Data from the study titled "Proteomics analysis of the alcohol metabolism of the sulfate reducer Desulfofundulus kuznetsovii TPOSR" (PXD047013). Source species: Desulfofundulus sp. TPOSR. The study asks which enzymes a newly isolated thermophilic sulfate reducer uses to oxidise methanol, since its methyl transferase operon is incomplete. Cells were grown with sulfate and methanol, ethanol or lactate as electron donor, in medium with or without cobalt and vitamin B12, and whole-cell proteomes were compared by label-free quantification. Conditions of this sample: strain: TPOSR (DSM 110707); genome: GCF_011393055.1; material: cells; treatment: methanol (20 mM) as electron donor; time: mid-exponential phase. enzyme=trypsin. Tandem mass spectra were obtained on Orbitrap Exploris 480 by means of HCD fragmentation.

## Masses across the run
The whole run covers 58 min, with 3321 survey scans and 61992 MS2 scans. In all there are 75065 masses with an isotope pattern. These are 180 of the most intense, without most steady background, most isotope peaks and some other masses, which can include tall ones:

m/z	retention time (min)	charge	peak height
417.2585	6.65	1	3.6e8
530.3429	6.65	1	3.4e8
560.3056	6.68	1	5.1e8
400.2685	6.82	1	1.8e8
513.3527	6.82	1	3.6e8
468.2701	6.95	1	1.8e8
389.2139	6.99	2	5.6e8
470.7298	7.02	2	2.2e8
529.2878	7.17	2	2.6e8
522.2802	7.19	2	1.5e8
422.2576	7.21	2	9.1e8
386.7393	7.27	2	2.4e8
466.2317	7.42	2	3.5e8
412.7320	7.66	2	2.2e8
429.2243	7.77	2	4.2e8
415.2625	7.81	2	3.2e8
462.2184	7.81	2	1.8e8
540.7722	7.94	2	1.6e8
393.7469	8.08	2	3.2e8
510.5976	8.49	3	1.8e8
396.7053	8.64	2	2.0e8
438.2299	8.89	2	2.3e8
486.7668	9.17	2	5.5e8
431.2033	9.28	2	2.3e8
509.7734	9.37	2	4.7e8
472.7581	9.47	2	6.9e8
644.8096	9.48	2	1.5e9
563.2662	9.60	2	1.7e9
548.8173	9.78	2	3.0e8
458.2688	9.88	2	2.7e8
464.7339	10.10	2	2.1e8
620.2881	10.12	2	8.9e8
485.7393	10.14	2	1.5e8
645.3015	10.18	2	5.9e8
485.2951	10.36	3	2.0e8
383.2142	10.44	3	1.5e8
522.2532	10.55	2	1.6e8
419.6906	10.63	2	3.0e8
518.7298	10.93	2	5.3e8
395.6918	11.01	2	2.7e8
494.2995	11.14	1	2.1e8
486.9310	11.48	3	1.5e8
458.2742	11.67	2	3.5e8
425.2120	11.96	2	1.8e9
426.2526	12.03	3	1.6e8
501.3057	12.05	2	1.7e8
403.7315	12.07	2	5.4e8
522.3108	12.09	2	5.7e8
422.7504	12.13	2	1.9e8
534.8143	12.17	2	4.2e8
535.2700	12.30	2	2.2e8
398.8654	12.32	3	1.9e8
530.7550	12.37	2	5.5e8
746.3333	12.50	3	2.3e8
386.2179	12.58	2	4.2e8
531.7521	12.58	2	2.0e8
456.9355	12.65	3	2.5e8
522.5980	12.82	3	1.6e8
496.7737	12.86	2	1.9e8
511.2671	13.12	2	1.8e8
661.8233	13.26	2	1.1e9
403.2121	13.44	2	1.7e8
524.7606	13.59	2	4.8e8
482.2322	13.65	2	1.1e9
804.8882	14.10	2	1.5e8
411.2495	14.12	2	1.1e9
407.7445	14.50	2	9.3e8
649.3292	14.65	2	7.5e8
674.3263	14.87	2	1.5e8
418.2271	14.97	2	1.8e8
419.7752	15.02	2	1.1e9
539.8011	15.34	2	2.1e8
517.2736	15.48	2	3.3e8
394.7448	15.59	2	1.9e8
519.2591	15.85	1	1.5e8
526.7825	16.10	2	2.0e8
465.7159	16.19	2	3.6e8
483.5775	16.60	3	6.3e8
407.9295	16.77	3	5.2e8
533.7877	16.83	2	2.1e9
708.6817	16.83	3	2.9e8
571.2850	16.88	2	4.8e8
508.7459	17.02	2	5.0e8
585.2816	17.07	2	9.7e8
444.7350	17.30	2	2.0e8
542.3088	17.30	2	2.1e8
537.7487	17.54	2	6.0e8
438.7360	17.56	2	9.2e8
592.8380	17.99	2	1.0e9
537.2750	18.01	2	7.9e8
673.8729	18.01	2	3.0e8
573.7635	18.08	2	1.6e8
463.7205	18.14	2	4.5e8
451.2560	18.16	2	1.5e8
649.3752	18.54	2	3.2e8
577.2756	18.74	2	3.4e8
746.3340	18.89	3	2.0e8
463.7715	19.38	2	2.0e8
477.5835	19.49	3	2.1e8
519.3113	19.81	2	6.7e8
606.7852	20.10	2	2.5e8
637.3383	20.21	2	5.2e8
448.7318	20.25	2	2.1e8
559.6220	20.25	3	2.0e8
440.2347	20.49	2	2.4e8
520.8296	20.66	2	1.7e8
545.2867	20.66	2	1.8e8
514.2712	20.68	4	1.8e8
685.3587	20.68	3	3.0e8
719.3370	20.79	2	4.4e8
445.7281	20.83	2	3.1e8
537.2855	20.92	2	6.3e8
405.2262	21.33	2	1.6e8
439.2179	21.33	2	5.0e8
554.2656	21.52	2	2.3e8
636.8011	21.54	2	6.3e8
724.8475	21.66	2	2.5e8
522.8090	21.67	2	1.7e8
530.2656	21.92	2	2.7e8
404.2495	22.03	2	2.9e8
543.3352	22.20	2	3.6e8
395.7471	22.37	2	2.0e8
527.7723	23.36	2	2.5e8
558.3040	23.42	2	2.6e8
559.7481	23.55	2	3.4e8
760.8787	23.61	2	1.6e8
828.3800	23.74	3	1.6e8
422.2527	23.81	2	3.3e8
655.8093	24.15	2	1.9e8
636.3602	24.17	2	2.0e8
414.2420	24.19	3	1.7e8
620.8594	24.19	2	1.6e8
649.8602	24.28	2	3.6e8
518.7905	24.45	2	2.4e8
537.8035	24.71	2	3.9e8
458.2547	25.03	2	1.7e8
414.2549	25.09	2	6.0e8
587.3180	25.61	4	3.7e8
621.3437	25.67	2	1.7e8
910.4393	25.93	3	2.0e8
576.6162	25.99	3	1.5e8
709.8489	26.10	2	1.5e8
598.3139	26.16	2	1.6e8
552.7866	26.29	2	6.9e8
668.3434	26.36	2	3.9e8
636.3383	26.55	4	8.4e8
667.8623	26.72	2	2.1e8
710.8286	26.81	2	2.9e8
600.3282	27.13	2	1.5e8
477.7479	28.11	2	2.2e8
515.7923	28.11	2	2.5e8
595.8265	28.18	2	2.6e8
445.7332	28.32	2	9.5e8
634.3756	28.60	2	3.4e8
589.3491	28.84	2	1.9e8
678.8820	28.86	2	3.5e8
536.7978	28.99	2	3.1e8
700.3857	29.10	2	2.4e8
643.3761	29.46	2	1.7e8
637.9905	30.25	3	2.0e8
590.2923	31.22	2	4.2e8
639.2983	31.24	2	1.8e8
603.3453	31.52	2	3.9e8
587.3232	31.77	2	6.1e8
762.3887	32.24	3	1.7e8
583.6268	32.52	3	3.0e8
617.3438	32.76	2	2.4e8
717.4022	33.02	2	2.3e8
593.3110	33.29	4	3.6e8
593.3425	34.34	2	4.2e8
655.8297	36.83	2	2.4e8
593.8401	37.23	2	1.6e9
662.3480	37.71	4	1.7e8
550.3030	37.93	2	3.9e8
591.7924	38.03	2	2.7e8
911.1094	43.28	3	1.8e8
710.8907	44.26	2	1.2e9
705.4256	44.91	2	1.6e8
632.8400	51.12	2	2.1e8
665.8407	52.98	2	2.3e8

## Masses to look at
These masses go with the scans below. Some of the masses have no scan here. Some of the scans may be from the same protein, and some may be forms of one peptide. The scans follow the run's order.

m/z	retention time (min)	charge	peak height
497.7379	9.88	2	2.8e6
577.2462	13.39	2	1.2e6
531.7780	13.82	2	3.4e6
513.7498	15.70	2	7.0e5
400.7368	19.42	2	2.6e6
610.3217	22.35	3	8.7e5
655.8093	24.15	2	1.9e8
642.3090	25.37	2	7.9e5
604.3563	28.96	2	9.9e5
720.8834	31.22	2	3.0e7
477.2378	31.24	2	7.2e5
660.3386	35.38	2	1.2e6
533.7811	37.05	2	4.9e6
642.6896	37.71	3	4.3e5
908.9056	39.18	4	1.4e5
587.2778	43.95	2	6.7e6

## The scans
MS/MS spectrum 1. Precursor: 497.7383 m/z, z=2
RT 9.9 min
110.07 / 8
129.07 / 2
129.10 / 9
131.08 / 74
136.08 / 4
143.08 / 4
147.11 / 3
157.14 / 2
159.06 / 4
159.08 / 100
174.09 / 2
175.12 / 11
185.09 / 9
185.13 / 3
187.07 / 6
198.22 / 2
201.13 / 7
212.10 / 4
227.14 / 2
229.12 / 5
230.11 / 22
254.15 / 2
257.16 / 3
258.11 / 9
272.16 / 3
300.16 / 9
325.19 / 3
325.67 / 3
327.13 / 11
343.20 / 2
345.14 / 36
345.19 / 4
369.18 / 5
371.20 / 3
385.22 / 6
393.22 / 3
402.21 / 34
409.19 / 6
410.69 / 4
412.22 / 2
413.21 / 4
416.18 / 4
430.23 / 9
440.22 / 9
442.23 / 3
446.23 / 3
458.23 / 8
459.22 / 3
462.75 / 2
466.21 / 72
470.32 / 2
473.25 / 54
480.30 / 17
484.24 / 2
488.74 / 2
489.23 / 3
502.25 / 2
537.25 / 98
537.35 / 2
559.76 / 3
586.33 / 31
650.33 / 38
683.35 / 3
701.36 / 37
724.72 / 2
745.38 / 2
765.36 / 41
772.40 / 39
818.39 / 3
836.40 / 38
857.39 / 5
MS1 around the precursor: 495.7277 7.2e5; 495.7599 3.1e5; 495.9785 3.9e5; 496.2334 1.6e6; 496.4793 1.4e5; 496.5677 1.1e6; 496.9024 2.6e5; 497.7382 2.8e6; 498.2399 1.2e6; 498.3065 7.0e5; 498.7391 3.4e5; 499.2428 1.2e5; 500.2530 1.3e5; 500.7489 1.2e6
Marked peaks: 129.07 [AG internal] | 131.08 [a2] | 143.08 [AA internal] | 157.14 [LA-28 internal] | 159.08 [b2] | 175.12 [y1] | 185.13 [LA internal] | 187.07 [AD internal] | 201.13 [DL-28 internal] | 212.10 [b3-18] | 229.12 [DL internal] | 230.11 [b3] | 258.11 [AAD internal] | 300.16 [ADL internal] | 325.67 [y6^2+] | 327.13 [b4-18] | 345.14 [b4] | 345.19 [y3-64] | 402.21 [y4-64] | 409.19 [y3] | 430.23 [a5] | 440.22 [b5-18] | 458.23 [b5] | 466.21 [y4] | 473.25 [y5-64] | 488.74 [parent-18^2+] | 537.25 [y5] | 586.33 [y6-64] | 650.33 [y6] | 701.36 [y7-64] | 765.36 [y7] | 772.40 [y8-64] | 818.39 [y8-18] | 836.40 [y8]
Shortlist:
#1 SAADLAGSM[+15.9949]R | 99%

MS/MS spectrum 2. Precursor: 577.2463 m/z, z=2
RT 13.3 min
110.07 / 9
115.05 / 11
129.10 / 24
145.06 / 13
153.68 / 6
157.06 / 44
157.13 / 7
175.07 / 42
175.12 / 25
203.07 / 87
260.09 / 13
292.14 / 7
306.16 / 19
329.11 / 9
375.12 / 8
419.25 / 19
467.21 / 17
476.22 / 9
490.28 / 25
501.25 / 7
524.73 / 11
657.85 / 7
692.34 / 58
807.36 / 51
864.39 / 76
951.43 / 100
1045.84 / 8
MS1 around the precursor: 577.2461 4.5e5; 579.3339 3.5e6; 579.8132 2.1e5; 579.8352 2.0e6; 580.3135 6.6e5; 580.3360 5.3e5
Marked peaks: 145.06 [SG internal] | 175.07 [a2] | 175.12 [y1] | 203.07 [b2] | 260.09 [DSG internal] | 306.16 [y2] | 329.11 [b4-18] | 375.12 [DSGD internal] | 419.25 [y3] | 467.21 [y9-18^2+] | 476.22 [y9^2+] | 490.28 [y4] | 524.73 [y10-18^2+] | 692.34 [y6] | 807.36 [y7] | 864.39 [y8] | 951.43 [y9]
Shortlist:
#1 SDSGDDSAIMR | 99%

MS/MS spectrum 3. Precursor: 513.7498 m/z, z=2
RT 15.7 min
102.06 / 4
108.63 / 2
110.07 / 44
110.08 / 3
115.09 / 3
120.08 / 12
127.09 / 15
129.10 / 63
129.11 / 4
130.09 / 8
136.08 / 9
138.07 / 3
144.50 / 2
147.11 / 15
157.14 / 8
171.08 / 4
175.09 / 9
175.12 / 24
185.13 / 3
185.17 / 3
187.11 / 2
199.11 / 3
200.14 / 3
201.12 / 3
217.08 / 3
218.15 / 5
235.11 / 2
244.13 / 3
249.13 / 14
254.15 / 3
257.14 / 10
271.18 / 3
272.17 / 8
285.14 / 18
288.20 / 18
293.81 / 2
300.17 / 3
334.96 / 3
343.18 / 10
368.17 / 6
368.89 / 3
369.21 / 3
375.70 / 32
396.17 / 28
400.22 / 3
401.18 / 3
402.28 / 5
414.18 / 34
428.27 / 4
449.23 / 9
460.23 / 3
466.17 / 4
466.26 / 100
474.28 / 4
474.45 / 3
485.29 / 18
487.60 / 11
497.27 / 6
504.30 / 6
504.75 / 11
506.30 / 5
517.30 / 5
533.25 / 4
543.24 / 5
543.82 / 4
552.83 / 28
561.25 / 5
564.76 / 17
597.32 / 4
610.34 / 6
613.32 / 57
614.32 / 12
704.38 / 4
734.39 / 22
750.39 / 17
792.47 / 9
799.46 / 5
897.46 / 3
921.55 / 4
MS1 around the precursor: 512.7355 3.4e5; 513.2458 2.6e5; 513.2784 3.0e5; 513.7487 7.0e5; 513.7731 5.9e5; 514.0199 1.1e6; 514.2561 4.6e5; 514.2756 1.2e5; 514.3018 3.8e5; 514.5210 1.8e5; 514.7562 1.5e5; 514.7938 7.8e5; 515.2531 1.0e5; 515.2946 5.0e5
Marked peaks: 102.06 [a1] | 110.07 [imm(H)] | 120.08 [imm(F)] | 129.11 [imm(R)] | 175.12 [y1] | 249.13 [a2] | 257.14 [FH-28 internal] | 285.14 [FH internal] | 375.70 [y6^2+] | 396.17 [b3-18] | 414.18 [b3] | 449.23 [y7^2+] | 466.26 [y4] | 504.75 [parent-18^2+] | 543.24 [b4-18] | 561.25 [b4] | 613.32 [y5] | 750.39 [y6] | 897.46 [y7]
Shortlist:
#1 EFHFPGHR | 95%

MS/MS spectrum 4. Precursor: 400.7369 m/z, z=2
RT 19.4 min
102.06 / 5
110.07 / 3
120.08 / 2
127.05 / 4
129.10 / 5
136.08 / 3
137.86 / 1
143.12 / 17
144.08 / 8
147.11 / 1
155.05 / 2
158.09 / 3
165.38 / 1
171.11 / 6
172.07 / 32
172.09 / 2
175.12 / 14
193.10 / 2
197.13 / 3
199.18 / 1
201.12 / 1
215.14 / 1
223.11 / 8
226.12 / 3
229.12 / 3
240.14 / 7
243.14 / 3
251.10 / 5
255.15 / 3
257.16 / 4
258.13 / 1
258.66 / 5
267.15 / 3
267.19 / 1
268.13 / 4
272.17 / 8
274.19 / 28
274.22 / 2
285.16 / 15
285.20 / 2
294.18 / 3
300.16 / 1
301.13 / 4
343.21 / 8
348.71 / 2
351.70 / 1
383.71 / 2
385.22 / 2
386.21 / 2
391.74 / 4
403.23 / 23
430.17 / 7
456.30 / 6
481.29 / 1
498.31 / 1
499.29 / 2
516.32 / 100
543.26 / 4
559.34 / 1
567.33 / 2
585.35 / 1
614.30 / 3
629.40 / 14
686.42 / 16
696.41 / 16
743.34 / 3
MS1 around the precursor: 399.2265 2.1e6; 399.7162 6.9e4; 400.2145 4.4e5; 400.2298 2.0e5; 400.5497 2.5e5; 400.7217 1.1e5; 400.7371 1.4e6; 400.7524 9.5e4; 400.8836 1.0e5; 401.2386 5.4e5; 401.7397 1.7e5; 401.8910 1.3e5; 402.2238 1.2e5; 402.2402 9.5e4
Marked peaks: 102.06 [imm(E)] | 143.12 [GI-28 internal] | 144.08 [a2] | 155.05 [b2-17] | 158.09 [y1-17] | 171.11 [GI internal] | 172.07 [b2] | 175.12 [y1] | 201.12 [EV-28 internal] | 215.14 [LE-28 internal] | 229.12 [EV internal] | 243.14 [LE internal] | 257.16 [a3] | 258.66 [y4^2+] | 267.15 [b3-18] | 268.13 [b3-17] | 274.19 [y2] | 285.16 [b3] | 385.22 [y3-18] | 403.23 [y3] | 498.31 [y4-18] | 499.29 [y4-17] | 516.32 [y4] | 629.40 [y5] | 686.42 [y6]
Shortlist:
#1 NGILEVR | 99%
Probably mixed in: YHELAELAPR/3 at m/z 400.21, with 272.17 [y2] | 301.13 [b2] | 343.21 [y3] | 430.17 [b3] | 456.30 [y4] | 543.26 [b4] | 614.30 [b5] | 743.34 [b6]

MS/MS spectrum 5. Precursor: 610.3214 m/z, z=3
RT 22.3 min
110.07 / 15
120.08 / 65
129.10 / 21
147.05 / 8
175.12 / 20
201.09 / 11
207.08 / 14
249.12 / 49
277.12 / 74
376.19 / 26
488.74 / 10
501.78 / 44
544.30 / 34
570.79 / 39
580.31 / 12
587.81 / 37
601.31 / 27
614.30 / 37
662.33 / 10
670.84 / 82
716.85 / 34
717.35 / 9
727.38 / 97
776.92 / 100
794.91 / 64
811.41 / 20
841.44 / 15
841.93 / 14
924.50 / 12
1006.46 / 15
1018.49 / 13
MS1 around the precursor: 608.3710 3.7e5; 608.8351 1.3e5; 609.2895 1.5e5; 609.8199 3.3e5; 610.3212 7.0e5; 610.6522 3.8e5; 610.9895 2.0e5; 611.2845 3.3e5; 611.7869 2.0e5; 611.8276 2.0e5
Marked peaks: 110.07 [imm(H)] | 120.08 [imm(F)] | 175.12 [y1] | 249.12 [a2] | 277.12 [b2] | 376.19 [b3] | 570.79 [y9^2+] | 614.30 [y10^2+] | 662.33 [y11-17^2+] | 670.84 [y11^2+] | 727.38 [y12^2+] | 776.92 [y13^2+] | 841.44 [y14^2+]
Shortlist:
#1 FEVIISPHEGEPYRR | 99%

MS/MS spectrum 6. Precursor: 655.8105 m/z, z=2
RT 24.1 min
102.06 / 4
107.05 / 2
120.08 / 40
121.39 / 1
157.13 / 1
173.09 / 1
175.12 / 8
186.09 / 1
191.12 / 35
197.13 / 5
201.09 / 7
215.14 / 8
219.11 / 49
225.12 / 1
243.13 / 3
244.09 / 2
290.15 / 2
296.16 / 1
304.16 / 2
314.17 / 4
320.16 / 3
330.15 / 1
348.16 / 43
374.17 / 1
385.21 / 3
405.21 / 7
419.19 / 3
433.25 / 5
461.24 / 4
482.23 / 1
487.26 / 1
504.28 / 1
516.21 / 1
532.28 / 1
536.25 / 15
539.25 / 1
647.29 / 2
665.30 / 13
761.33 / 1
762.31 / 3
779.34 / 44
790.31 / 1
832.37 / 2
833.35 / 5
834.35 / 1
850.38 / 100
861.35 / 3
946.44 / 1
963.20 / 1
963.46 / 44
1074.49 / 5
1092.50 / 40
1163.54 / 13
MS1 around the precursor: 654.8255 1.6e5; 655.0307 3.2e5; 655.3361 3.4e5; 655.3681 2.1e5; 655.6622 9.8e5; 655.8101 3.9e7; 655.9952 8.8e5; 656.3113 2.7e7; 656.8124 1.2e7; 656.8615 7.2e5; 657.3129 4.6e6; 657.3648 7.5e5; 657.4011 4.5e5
Marked peaks: 102.06 [imm(E)] | 120.08 [imm(F)] | 173.09 [AE-28 internal] | 175.12 [y1] | 186.09 [AN internal] | 191.12 [a2] | 201.09 [AE internal] | 215.14 [EI-28 internal] | 219.11 [b2] | 225.12 [EI-18 internal] | 243.13 [EI internal] | 244.09 [NE internal] | 296.16 [AEI-18 internal] | 304.16 [y2] | 314.17 [AEI internal] | 320.16 [a3] | 330.15 [b3-18] | 348.16 [b3] | 385.21 [AEIA internal] | 405.21 [y3] | 433.25 [a4] | 461.24 [b4] | 482.23 [y8^2+] | 504.28 [a5] | 532.28 [b5] | 536.25 [y4] | 665.30 [y5] | 761.33 [y6-18] | 762.31 [y6-17] | 779.34 [y6] | 832.37 [y7-18] | 833.35 [y7-17] | 850.38 [y7] | 946.44 [y8-17] | 963.46 [y8] | 1074.49 [y9-18] | 1092.50 [y9] | 1163.54 [y10]
Shortlist:
#1 FAEIANEMTER | 99%

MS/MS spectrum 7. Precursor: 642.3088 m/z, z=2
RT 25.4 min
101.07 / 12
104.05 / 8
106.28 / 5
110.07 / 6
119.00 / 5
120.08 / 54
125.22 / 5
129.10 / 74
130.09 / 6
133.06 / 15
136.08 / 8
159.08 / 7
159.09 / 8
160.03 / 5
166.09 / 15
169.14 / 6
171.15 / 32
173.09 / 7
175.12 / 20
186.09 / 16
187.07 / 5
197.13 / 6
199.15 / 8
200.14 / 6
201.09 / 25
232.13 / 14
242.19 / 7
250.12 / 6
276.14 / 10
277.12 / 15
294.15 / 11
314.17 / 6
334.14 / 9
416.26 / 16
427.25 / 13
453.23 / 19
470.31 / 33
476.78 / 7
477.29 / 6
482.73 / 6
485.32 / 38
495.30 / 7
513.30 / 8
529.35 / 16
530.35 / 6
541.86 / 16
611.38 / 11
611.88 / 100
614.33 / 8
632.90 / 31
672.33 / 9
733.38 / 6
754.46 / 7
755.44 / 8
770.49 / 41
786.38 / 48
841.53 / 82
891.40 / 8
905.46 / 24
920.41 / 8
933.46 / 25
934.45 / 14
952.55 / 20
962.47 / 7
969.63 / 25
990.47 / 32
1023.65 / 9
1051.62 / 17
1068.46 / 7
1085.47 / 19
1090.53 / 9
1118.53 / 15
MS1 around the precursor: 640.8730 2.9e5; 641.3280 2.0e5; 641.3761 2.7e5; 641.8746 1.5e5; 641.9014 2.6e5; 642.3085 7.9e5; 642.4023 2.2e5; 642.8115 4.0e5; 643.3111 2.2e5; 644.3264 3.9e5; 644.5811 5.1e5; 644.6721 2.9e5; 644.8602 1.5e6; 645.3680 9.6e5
Marked peaks: 101.07 [imm(Q)] | 120.08 [imm(F)] | 166.09 [y1] | 171.15 [a2] | 199.15 [b2] | 276.14 [y2-18] | 277.12 [y2-17] | 294.15 [y2] | 334.14 [y3-17] | 672.33 [b6] | 786.38 [b7] | 905.46 [a8] | 933.46 [b8] | 962.47 [a9] | 990.47 [b9] | 1068.46 [y9-17] | 1085.47 [y9] | 1090.53 [a10] | 1118.53 [b10]
Shortlist:
#1 VVSRDDNFGQF | 99%

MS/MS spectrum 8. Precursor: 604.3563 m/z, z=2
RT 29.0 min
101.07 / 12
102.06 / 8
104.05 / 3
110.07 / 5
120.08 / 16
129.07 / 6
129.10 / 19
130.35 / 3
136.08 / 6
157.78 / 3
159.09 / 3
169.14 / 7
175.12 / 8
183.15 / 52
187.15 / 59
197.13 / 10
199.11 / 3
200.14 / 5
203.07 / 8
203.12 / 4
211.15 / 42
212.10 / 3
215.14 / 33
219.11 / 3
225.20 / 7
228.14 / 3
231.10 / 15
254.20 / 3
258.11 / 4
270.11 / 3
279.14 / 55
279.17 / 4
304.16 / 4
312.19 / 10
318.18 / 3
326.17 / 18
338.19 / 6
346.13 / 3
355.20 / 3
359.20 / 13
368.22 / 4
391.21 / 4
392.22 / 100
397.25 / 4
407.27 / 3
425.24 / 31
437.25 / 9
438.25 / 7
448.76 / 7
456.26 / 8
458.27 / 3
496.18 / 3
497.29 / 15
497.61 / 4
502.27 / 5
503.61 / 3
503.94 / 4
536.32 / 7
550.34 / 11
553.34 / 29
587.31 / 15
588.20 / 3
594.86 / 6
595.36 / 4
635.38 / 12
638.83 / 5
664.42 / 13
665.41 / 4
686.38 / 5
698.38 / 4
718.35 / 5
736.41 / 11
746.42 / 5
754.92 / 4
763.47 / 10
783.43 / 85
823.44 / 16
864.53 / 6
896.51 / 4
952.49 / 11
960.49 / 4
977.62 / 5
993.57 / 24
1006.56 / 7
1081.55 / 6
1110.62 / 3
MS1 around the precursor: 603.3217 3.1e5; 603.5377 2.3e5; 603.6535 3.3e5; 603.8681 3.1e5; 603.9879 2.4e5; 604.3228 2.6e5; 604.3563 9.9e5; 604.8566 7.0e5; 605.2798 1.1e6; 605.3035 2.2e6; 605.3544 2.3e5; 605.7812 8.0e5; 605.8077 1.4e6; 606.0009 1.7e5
Marked peaks: 102.06 [imm(E)] | 187.15 [a2] | 197.13 [b2-18] | 215.14 [b2] | 231.10 [y2] | 312.19 [b3] | 326.17 [PVE internal] | 359.20 [y3] | 392.22 [y7^2+] | 407.27 [b4-18] | 425.24 [PVEV internal] | 448.76 [y8^2+] | 458.27 [y4] | 497.29 [y9^2+] | 553.34 [PVEVK internal] | 587.31 [y5] | 686.38 [y6] | 783.43 [y7] | 896.51 [y8] | 977.62 [b9] | 993.57 [y9]
Shortlist:
#1 TLPLPVEVKPD | 99%

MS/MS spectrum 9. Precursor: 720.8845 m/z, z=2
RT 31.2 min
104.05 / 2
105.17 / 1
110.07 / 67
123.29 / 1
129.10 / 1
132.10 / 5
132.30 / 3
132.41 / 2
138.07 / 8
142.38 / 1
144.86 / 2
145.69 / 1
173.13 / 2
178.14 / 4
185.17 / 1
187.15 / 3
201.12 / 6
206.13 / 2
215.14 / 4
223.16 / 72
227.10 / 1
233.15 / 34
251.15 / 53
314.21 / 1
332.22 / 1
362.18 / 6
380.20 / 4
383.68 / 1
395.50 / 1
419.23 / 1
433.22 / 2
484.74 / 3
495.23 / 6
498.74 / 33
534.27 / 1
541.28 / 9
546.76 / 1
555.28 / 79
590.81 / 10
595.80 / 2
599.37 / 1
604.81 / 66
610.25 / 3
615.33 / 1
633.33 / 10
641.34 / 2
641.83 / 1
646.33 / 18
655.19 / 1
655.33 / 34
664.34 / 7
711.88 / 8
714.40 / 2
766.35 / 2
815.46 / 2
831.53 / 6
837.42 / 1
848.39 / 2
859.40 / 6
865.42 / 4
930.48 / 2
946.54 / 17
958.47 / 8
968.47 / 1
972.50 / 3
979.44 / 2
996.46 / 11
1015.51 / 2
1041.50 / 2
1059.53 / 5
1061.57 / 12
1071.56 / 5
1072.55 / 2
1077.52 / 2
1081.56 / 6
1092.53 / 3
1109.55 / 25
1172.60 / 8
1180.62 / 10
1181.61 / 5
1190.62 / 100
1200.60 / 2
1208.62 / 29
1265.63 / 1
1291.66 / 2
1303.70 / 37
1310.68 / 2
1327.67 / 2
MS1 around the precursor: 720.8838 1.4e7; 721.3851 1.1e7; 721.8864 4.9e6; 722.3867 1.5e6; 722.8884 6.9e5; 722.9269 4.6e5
Marked peaks: 104.05 [imm(M)] | 110.07 [imm(H)] | 132.10 [y1] | 173.13 [VT-28 internal] | 201.12 [VT internal] | 215.14 [y2-18] | 223.16 [a2] | 233.15 [y2] | 251.15 [b2] | 314.21 [y3-18] | 332.22 [y3] | 362.18 [b3-18] | 380.20 [b3] | 383.68 [b6^2+] | 433.22 [b7^2+] | 495.23 [b4] | 498.74 [b8^2+] | 546.76 [b9-17^2+] | 555.28 [b9^2+] | 595.80 [y10^2+] | 604.81 [b10^2+] | 610.25 [b5] | 646.33 [b11-18^2+] | 655.33 [b11^2+] | 711.88 [parent-18^2+] | 766.35 [b6] | 831.53 [y7] | 848.39 [b7-17] | 865.42 [b7] | 946.54 [y8] | 968.47 [a8] | 979.44 [b8-17] | 996.46 [b8] | 1061.57 [y9] | 1081.56 [a9] | 1092.53 [b9-17] | 1109.55 [b9] | 1172.60 [y10-18] | 1180.62 [a10] | 1190.62 [y10] | 1208.62 [b10] | 1291.66 [b11-18] | 1303.70 [y11]
Shortlist:
#1 HIEDDRVMLVTL | 99%

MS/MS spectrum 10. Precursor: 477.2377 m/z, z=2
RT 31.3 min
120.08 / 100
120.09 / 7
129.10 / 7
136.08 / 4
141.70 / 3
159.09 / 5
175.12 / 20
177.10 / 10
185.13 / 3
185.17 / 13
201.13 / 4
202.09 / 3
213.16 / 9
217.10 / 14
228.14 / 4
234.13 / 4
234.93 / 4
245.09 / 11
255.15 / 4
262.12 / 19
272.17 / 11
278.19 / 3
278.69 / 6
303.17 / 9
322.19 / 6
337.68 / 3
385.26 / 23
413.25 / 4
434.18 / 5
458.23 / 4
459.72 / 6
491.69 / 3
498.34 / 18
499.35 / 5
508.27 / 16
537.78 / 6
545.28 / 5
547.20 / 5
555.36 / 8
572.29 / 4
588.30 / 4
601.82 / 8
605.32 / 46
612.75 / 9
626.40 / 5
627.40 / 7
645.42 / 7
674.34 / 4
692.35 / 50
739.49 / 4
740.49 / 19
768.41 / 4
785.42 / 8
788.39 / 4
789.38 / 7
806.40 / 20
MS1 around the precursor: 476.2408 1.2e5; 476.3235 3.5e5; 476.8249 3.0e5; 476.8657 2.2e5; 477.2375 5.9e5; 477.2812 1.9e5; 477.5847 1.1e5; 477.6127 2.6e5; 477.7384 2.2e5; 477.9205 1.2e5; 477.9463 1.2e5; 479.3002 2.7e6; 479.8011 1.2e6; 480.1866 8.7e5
Marked peaks: 120.08 [imm(F)] | 159.09 [imm(W)] | 175.12 [y1] | 234.13 [a2] | 245.09 [b2-17] | 262.12 [b2] | 303.17 [y4^2+] | 322.19 [y2] | 337.68 [y5-18^2+] | 508.27 [y3] | 588.30 [y4-17] | 605.32 [y4] | 674.34 [y5-18] | 692.35 [y5] | 788.39 [y6-18] | 789.38 [y6-17] | 806.40 [y6]
Shortlist:
#1 FNSPWFR | 99%

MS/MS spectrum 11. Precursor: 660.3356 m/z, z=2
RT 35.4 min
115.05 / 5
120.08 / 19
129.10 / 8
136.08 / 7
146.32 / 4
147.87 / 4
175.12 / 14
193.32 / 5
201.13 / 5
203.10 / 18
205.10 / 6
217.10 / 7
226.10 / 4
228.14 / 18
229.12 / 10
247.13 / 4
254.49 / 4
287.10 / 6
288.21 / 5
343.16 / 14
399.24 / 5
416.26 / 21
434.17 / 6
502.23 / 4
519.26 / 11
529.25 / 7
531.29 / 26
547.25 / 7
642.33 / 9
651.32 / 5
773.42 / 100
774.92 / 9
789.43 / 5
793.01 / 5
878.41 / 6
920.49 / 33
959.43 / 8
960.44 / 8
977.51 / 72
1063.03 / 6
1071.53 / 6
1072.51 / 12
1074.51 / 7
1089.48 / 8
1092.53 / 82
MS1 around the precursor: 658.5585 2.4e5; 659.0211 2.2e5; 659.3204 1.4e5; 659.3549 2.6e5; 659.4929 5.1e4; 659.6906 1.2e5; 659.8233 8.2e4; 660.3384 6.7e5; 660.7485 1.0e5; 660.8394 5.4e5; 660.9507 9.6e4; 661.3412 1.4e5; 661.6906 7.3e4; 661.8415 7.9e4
Marked peaks: 115.05 [b2] | 120.08 [imm(F)] | 175.12 [y1] | 201.13 [ID-28 internal] | 205.10 [GF internal] | 228.14 [b3] | 229.12 [ID internal] | 288.21 [y2] | 343.16 [b4] | 399.24 [y3-17] | 416.26 [y3] | 519.26 [a6] | 529.25 [b6-18] | 531.29 [y4] | 547.25 [b6] | 642.33 [b7-18] | 773.42 [y6] | 920.49 [y7] | 977.51 [y8] | 1092.53 [y9]
Shortlist:
#1 GGIDGFLEDQLR | 99%

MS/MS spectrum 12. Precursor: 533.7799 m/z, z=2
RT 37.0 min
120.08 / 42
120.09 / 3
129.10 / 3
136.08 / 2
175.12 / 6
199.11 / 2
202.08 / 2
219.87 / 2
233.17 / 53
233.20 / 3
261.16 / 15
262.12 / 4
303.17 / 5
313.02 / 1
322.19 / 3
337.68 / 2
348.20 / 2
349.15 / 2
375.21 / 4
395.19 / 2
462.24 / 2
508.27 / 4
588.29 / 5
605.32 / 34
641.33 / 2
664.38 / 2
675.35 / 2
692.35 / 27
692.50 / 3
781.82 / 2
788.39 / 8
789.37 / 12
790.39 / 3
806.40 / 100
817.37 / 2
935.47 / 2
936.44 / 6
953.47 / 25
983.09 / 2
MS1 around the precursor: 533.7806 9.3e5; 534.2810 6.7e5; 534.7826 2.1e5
Against scan 10, the neutral mass is about 113.08 Da heavier. Recurring here: scan 10's y1, y2, y3, y4, y4^2+, y5 and y6. Moved by the same mass: scan 10's b2 to 375.21 (b3 here).
Marked peaks: 120.08 [imm(F)] | 175.12 [y1] | 202.08 [NS internal] | 233.17 [a2] | 261.16 [b2] | 262.12 [FN internal] | 303.17 [y4^2+] | 322.19 [y2] | 337.68 [y5-18^2+] | 349.15 [FNS internal] | 375.21 [b3] | 395.19 [y6-17^2+] | 462.24 [b4] | 508.27 [y3] | 588.29 [y4-17] | 605.32 [y4] | 692.35 [y5] | 788.39 [y6-18] | 789.37 [y6-17] | 806.40 [y6] | 936.44 [y7-17] | 953.47 [y7]
Shortlist:
#1 LFNSPWFR | 99%

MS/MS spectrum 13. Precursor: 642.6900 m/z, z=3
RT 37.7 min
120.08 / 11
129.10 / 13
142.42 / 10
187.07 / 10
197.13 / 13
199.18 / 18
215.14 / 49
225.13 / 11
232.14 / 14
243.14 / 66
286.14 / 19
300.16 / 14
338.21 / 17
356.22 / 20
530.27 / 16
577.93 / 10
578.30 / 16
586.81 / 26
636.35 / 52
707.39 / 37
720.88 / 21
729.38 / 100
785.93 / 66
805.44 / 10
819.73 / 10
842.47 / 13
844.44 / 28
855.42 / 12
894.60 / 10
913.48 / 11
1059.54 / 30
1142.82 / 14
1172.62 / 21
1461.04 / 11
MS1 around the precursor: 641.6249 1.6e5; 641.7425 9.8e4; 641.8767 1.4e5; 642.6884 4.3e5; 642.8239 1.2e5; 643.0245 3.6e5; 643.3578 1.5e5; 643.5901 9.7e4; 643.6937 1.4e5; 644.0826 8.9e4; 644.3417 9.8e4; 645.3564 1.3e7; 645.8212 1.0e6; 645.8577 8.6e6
Marked peaks: 187.07 [GE internal] | 215.14 [a2] | 225.13 [b2-18] | 232.14 [y2] | 243.14 [b2] | 286.14 [GEV internal] | 300.16 [LGE internal] | 338.21 [b3-18] | 356.22 [b3] | 530.27 [y9^2+] | 578.30 [y10-17^2+] | 586.81 [y10^2+] | 636.35 [y5] | 707.39 [y6] | 720.88 [y13-17^2+] | 729.38 [y13^2+] | 785.93 [y14^2+] | 842.47 [y15^2+] | 844.44 [y7] | 1059.54 [y9] | 1172.62 [y10]
Shortlist:
#1 ELLLGEVLNTHAQYLGR | 99%

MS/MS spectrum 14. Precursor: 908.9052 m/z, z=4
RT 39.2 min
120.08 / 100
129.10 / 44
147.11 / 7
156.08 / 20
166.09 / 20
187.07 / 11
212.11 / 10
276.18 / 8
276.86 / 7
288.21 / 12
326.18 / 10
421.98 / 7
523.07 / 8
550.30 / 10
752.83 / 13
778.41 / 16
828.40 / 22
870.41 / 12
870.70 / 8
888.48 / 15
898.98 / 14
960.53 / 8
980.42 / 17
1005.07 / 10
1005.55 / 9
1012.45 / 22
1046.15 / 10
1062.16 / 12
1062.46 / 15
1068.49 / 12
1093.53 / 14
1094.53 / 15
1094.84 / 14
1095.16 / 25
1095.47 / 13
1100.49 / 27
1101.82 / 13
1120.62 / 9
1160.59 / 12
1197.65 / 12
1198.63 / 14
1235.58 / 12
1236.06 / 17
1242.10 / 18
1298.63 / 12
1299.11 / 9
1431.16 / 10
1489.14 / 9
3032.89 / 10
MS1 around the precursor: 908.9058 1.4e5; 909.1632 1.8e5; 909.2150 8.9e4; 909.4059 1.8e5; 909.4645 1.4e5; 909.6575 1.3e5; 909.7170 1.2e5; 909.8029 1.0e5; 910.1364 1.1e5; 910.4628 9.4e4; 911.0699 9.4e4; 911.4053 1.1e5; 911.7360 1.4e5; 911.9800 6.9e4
Marked peaks: none made
Shortlist: not identified

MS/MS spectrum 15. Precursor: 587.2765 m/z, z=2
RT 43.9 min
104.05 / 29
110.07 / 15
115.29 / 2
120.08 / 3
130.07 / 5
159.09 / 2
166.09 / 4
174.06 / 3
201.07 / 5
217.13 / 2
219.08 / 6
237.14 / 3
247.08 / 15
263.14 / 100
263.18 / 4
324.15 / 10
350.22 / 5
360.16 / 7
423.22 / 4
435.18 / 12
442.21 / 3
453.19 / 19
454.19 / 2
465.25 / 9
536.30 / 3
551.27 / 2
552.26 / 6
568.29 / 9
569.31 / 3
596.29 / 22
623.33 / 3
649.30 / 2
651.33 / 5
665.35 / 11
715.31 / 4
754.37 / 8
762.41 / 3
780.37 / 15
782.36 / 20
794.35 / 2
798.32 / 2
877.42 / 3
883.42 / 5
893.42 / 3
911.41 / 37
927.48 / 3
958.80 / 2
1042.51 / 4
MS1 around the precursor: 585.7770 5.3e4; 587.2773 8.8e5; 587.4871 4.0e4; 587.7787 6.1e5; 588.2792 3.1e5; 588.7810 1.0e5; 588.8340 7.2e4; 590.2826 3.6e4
Marked peaks: 104.05 [imm(M)] | 110.07 [imm(H)] | 120.08 [imm(F)] | 159.09 [imm(W)] | 166.09 [y1] | 219.08 [a2] | 237.14 [VH internal] | 247.08 [b2] | 263.14 [y2] | 324.15 [HW internal] | 350.22 [LVH internal] | 360.16 [b3] | 423.22 [VHW internal] | 435.18 [HWE-18 internal] | 453.19 [HWE internal] | 465.25 [DLVH internal] | 536.30 [LVHW internal] | 552.26 [VHWE internal] | 568.29 [a5] | 596.29 [b5] | 715.31 [y5] | 754.37 [a6] | 782.36 [b6] | 883.42 [a7] | 893.42 [b7-18] | 911.41 [b7] | 927.48 [y7] | 1042.51 [y8]
Shortlist:
#1 MDLVHWEPF | 99%

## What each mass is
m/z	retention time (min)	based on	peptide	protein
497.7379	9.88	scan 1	SAADLAGSM[+15.9949]R	Hydrogenase iron-sulfur subunit (A0A6N7ISM8)
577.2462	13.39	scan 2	SDSGDDSAIMR	DNA phosphorothioation-dependent restriction protein DptH (A0A1M6E0T0)
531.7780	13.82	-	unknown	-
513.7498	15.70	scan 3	EFHFPGHR	cinA
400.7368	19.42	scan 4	NGILEVR	Heat shock protein Hsp20 (A0A1M6LKM2)
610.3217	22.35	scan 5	FEVIISPHEGEPYRR	DNA phosphorothioation-dependent restriction protein DptH (A0A1M6E0T0)
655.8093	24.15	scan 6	FAEIANEMTER	Hydrogenase iron-sulfur subunit (A0A6N7ISM8)
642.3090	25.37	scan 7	VVSRDDNFGQF	DNA phosphorothioation-dependent restriction protein DptH (A0A1M6E0T0)
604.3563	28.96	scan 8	TLPLPVEVKPD	Heat shock protein Hsp20 (A0A1M6LKM2)
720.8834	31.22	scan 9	HIEDDRVMLVTL	NADPH-dependent 2,4-dienoyl-CoA reductase, sulfur reductase (A0A1M6GIJ0)
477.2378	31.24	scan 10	FNSPWFR	Heat shock protein Hsp20 (A0A1M6LKM2)
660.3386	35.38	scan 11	GGIDGFLEDQLR	DNA phosphorothioation-dependent restriction protein DptH (A0A1M6E0T0)
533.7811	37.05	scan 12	LFNSPWFR	Heat shock protein Hsp20 (A0A1M6LKM2)
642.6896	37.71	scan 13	ELLLGEVLNTHAQYLGR	cinA
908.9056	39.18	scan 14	unknown	-
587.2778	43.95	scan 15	MDLVHWEPF	Heat shock protein Hsp20 (A0A1M6LKM2)

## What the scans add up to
- Scans 1 and 6: 2 peptides of Hydrogenase iron-sulfur subunit (GFC01_12505, A0A6N7ISM8, Desulfofundulus thermobenzoicus). These scans cover residues 19-28 and 115-125 of its 149 residues.
- Scans 2, 5, 7 and 11: 4 peptides of DNA phosphorothioation-dependent restriction protein DptH (SAMN02745219_01086, A0A1M6E0T0, Desulfofundulus thermosubterraneus). These scans cover residues 408-419, 460-474, 823-833 and 865-875 of its 1336 residues.
- Scans 3 and 13: 2 peptides of Putative competence-damage inducible protein (cinA, A0A1M6B8G2, Desulfofundulus thermosubterraneus). These scans cover residues 87-103 and 459-466 of its 489 residues.
- Scans 4, 8, 10, 12 and 15: 5 peptides of Heat shock protein Hsp20 (SAMN02745219_03174, A0A1M6LKM2, Desulfofundulus thermosubterraneus). These scans cover residues 1-9, 19-26, 104-114 and 122-128 of its 145 residues.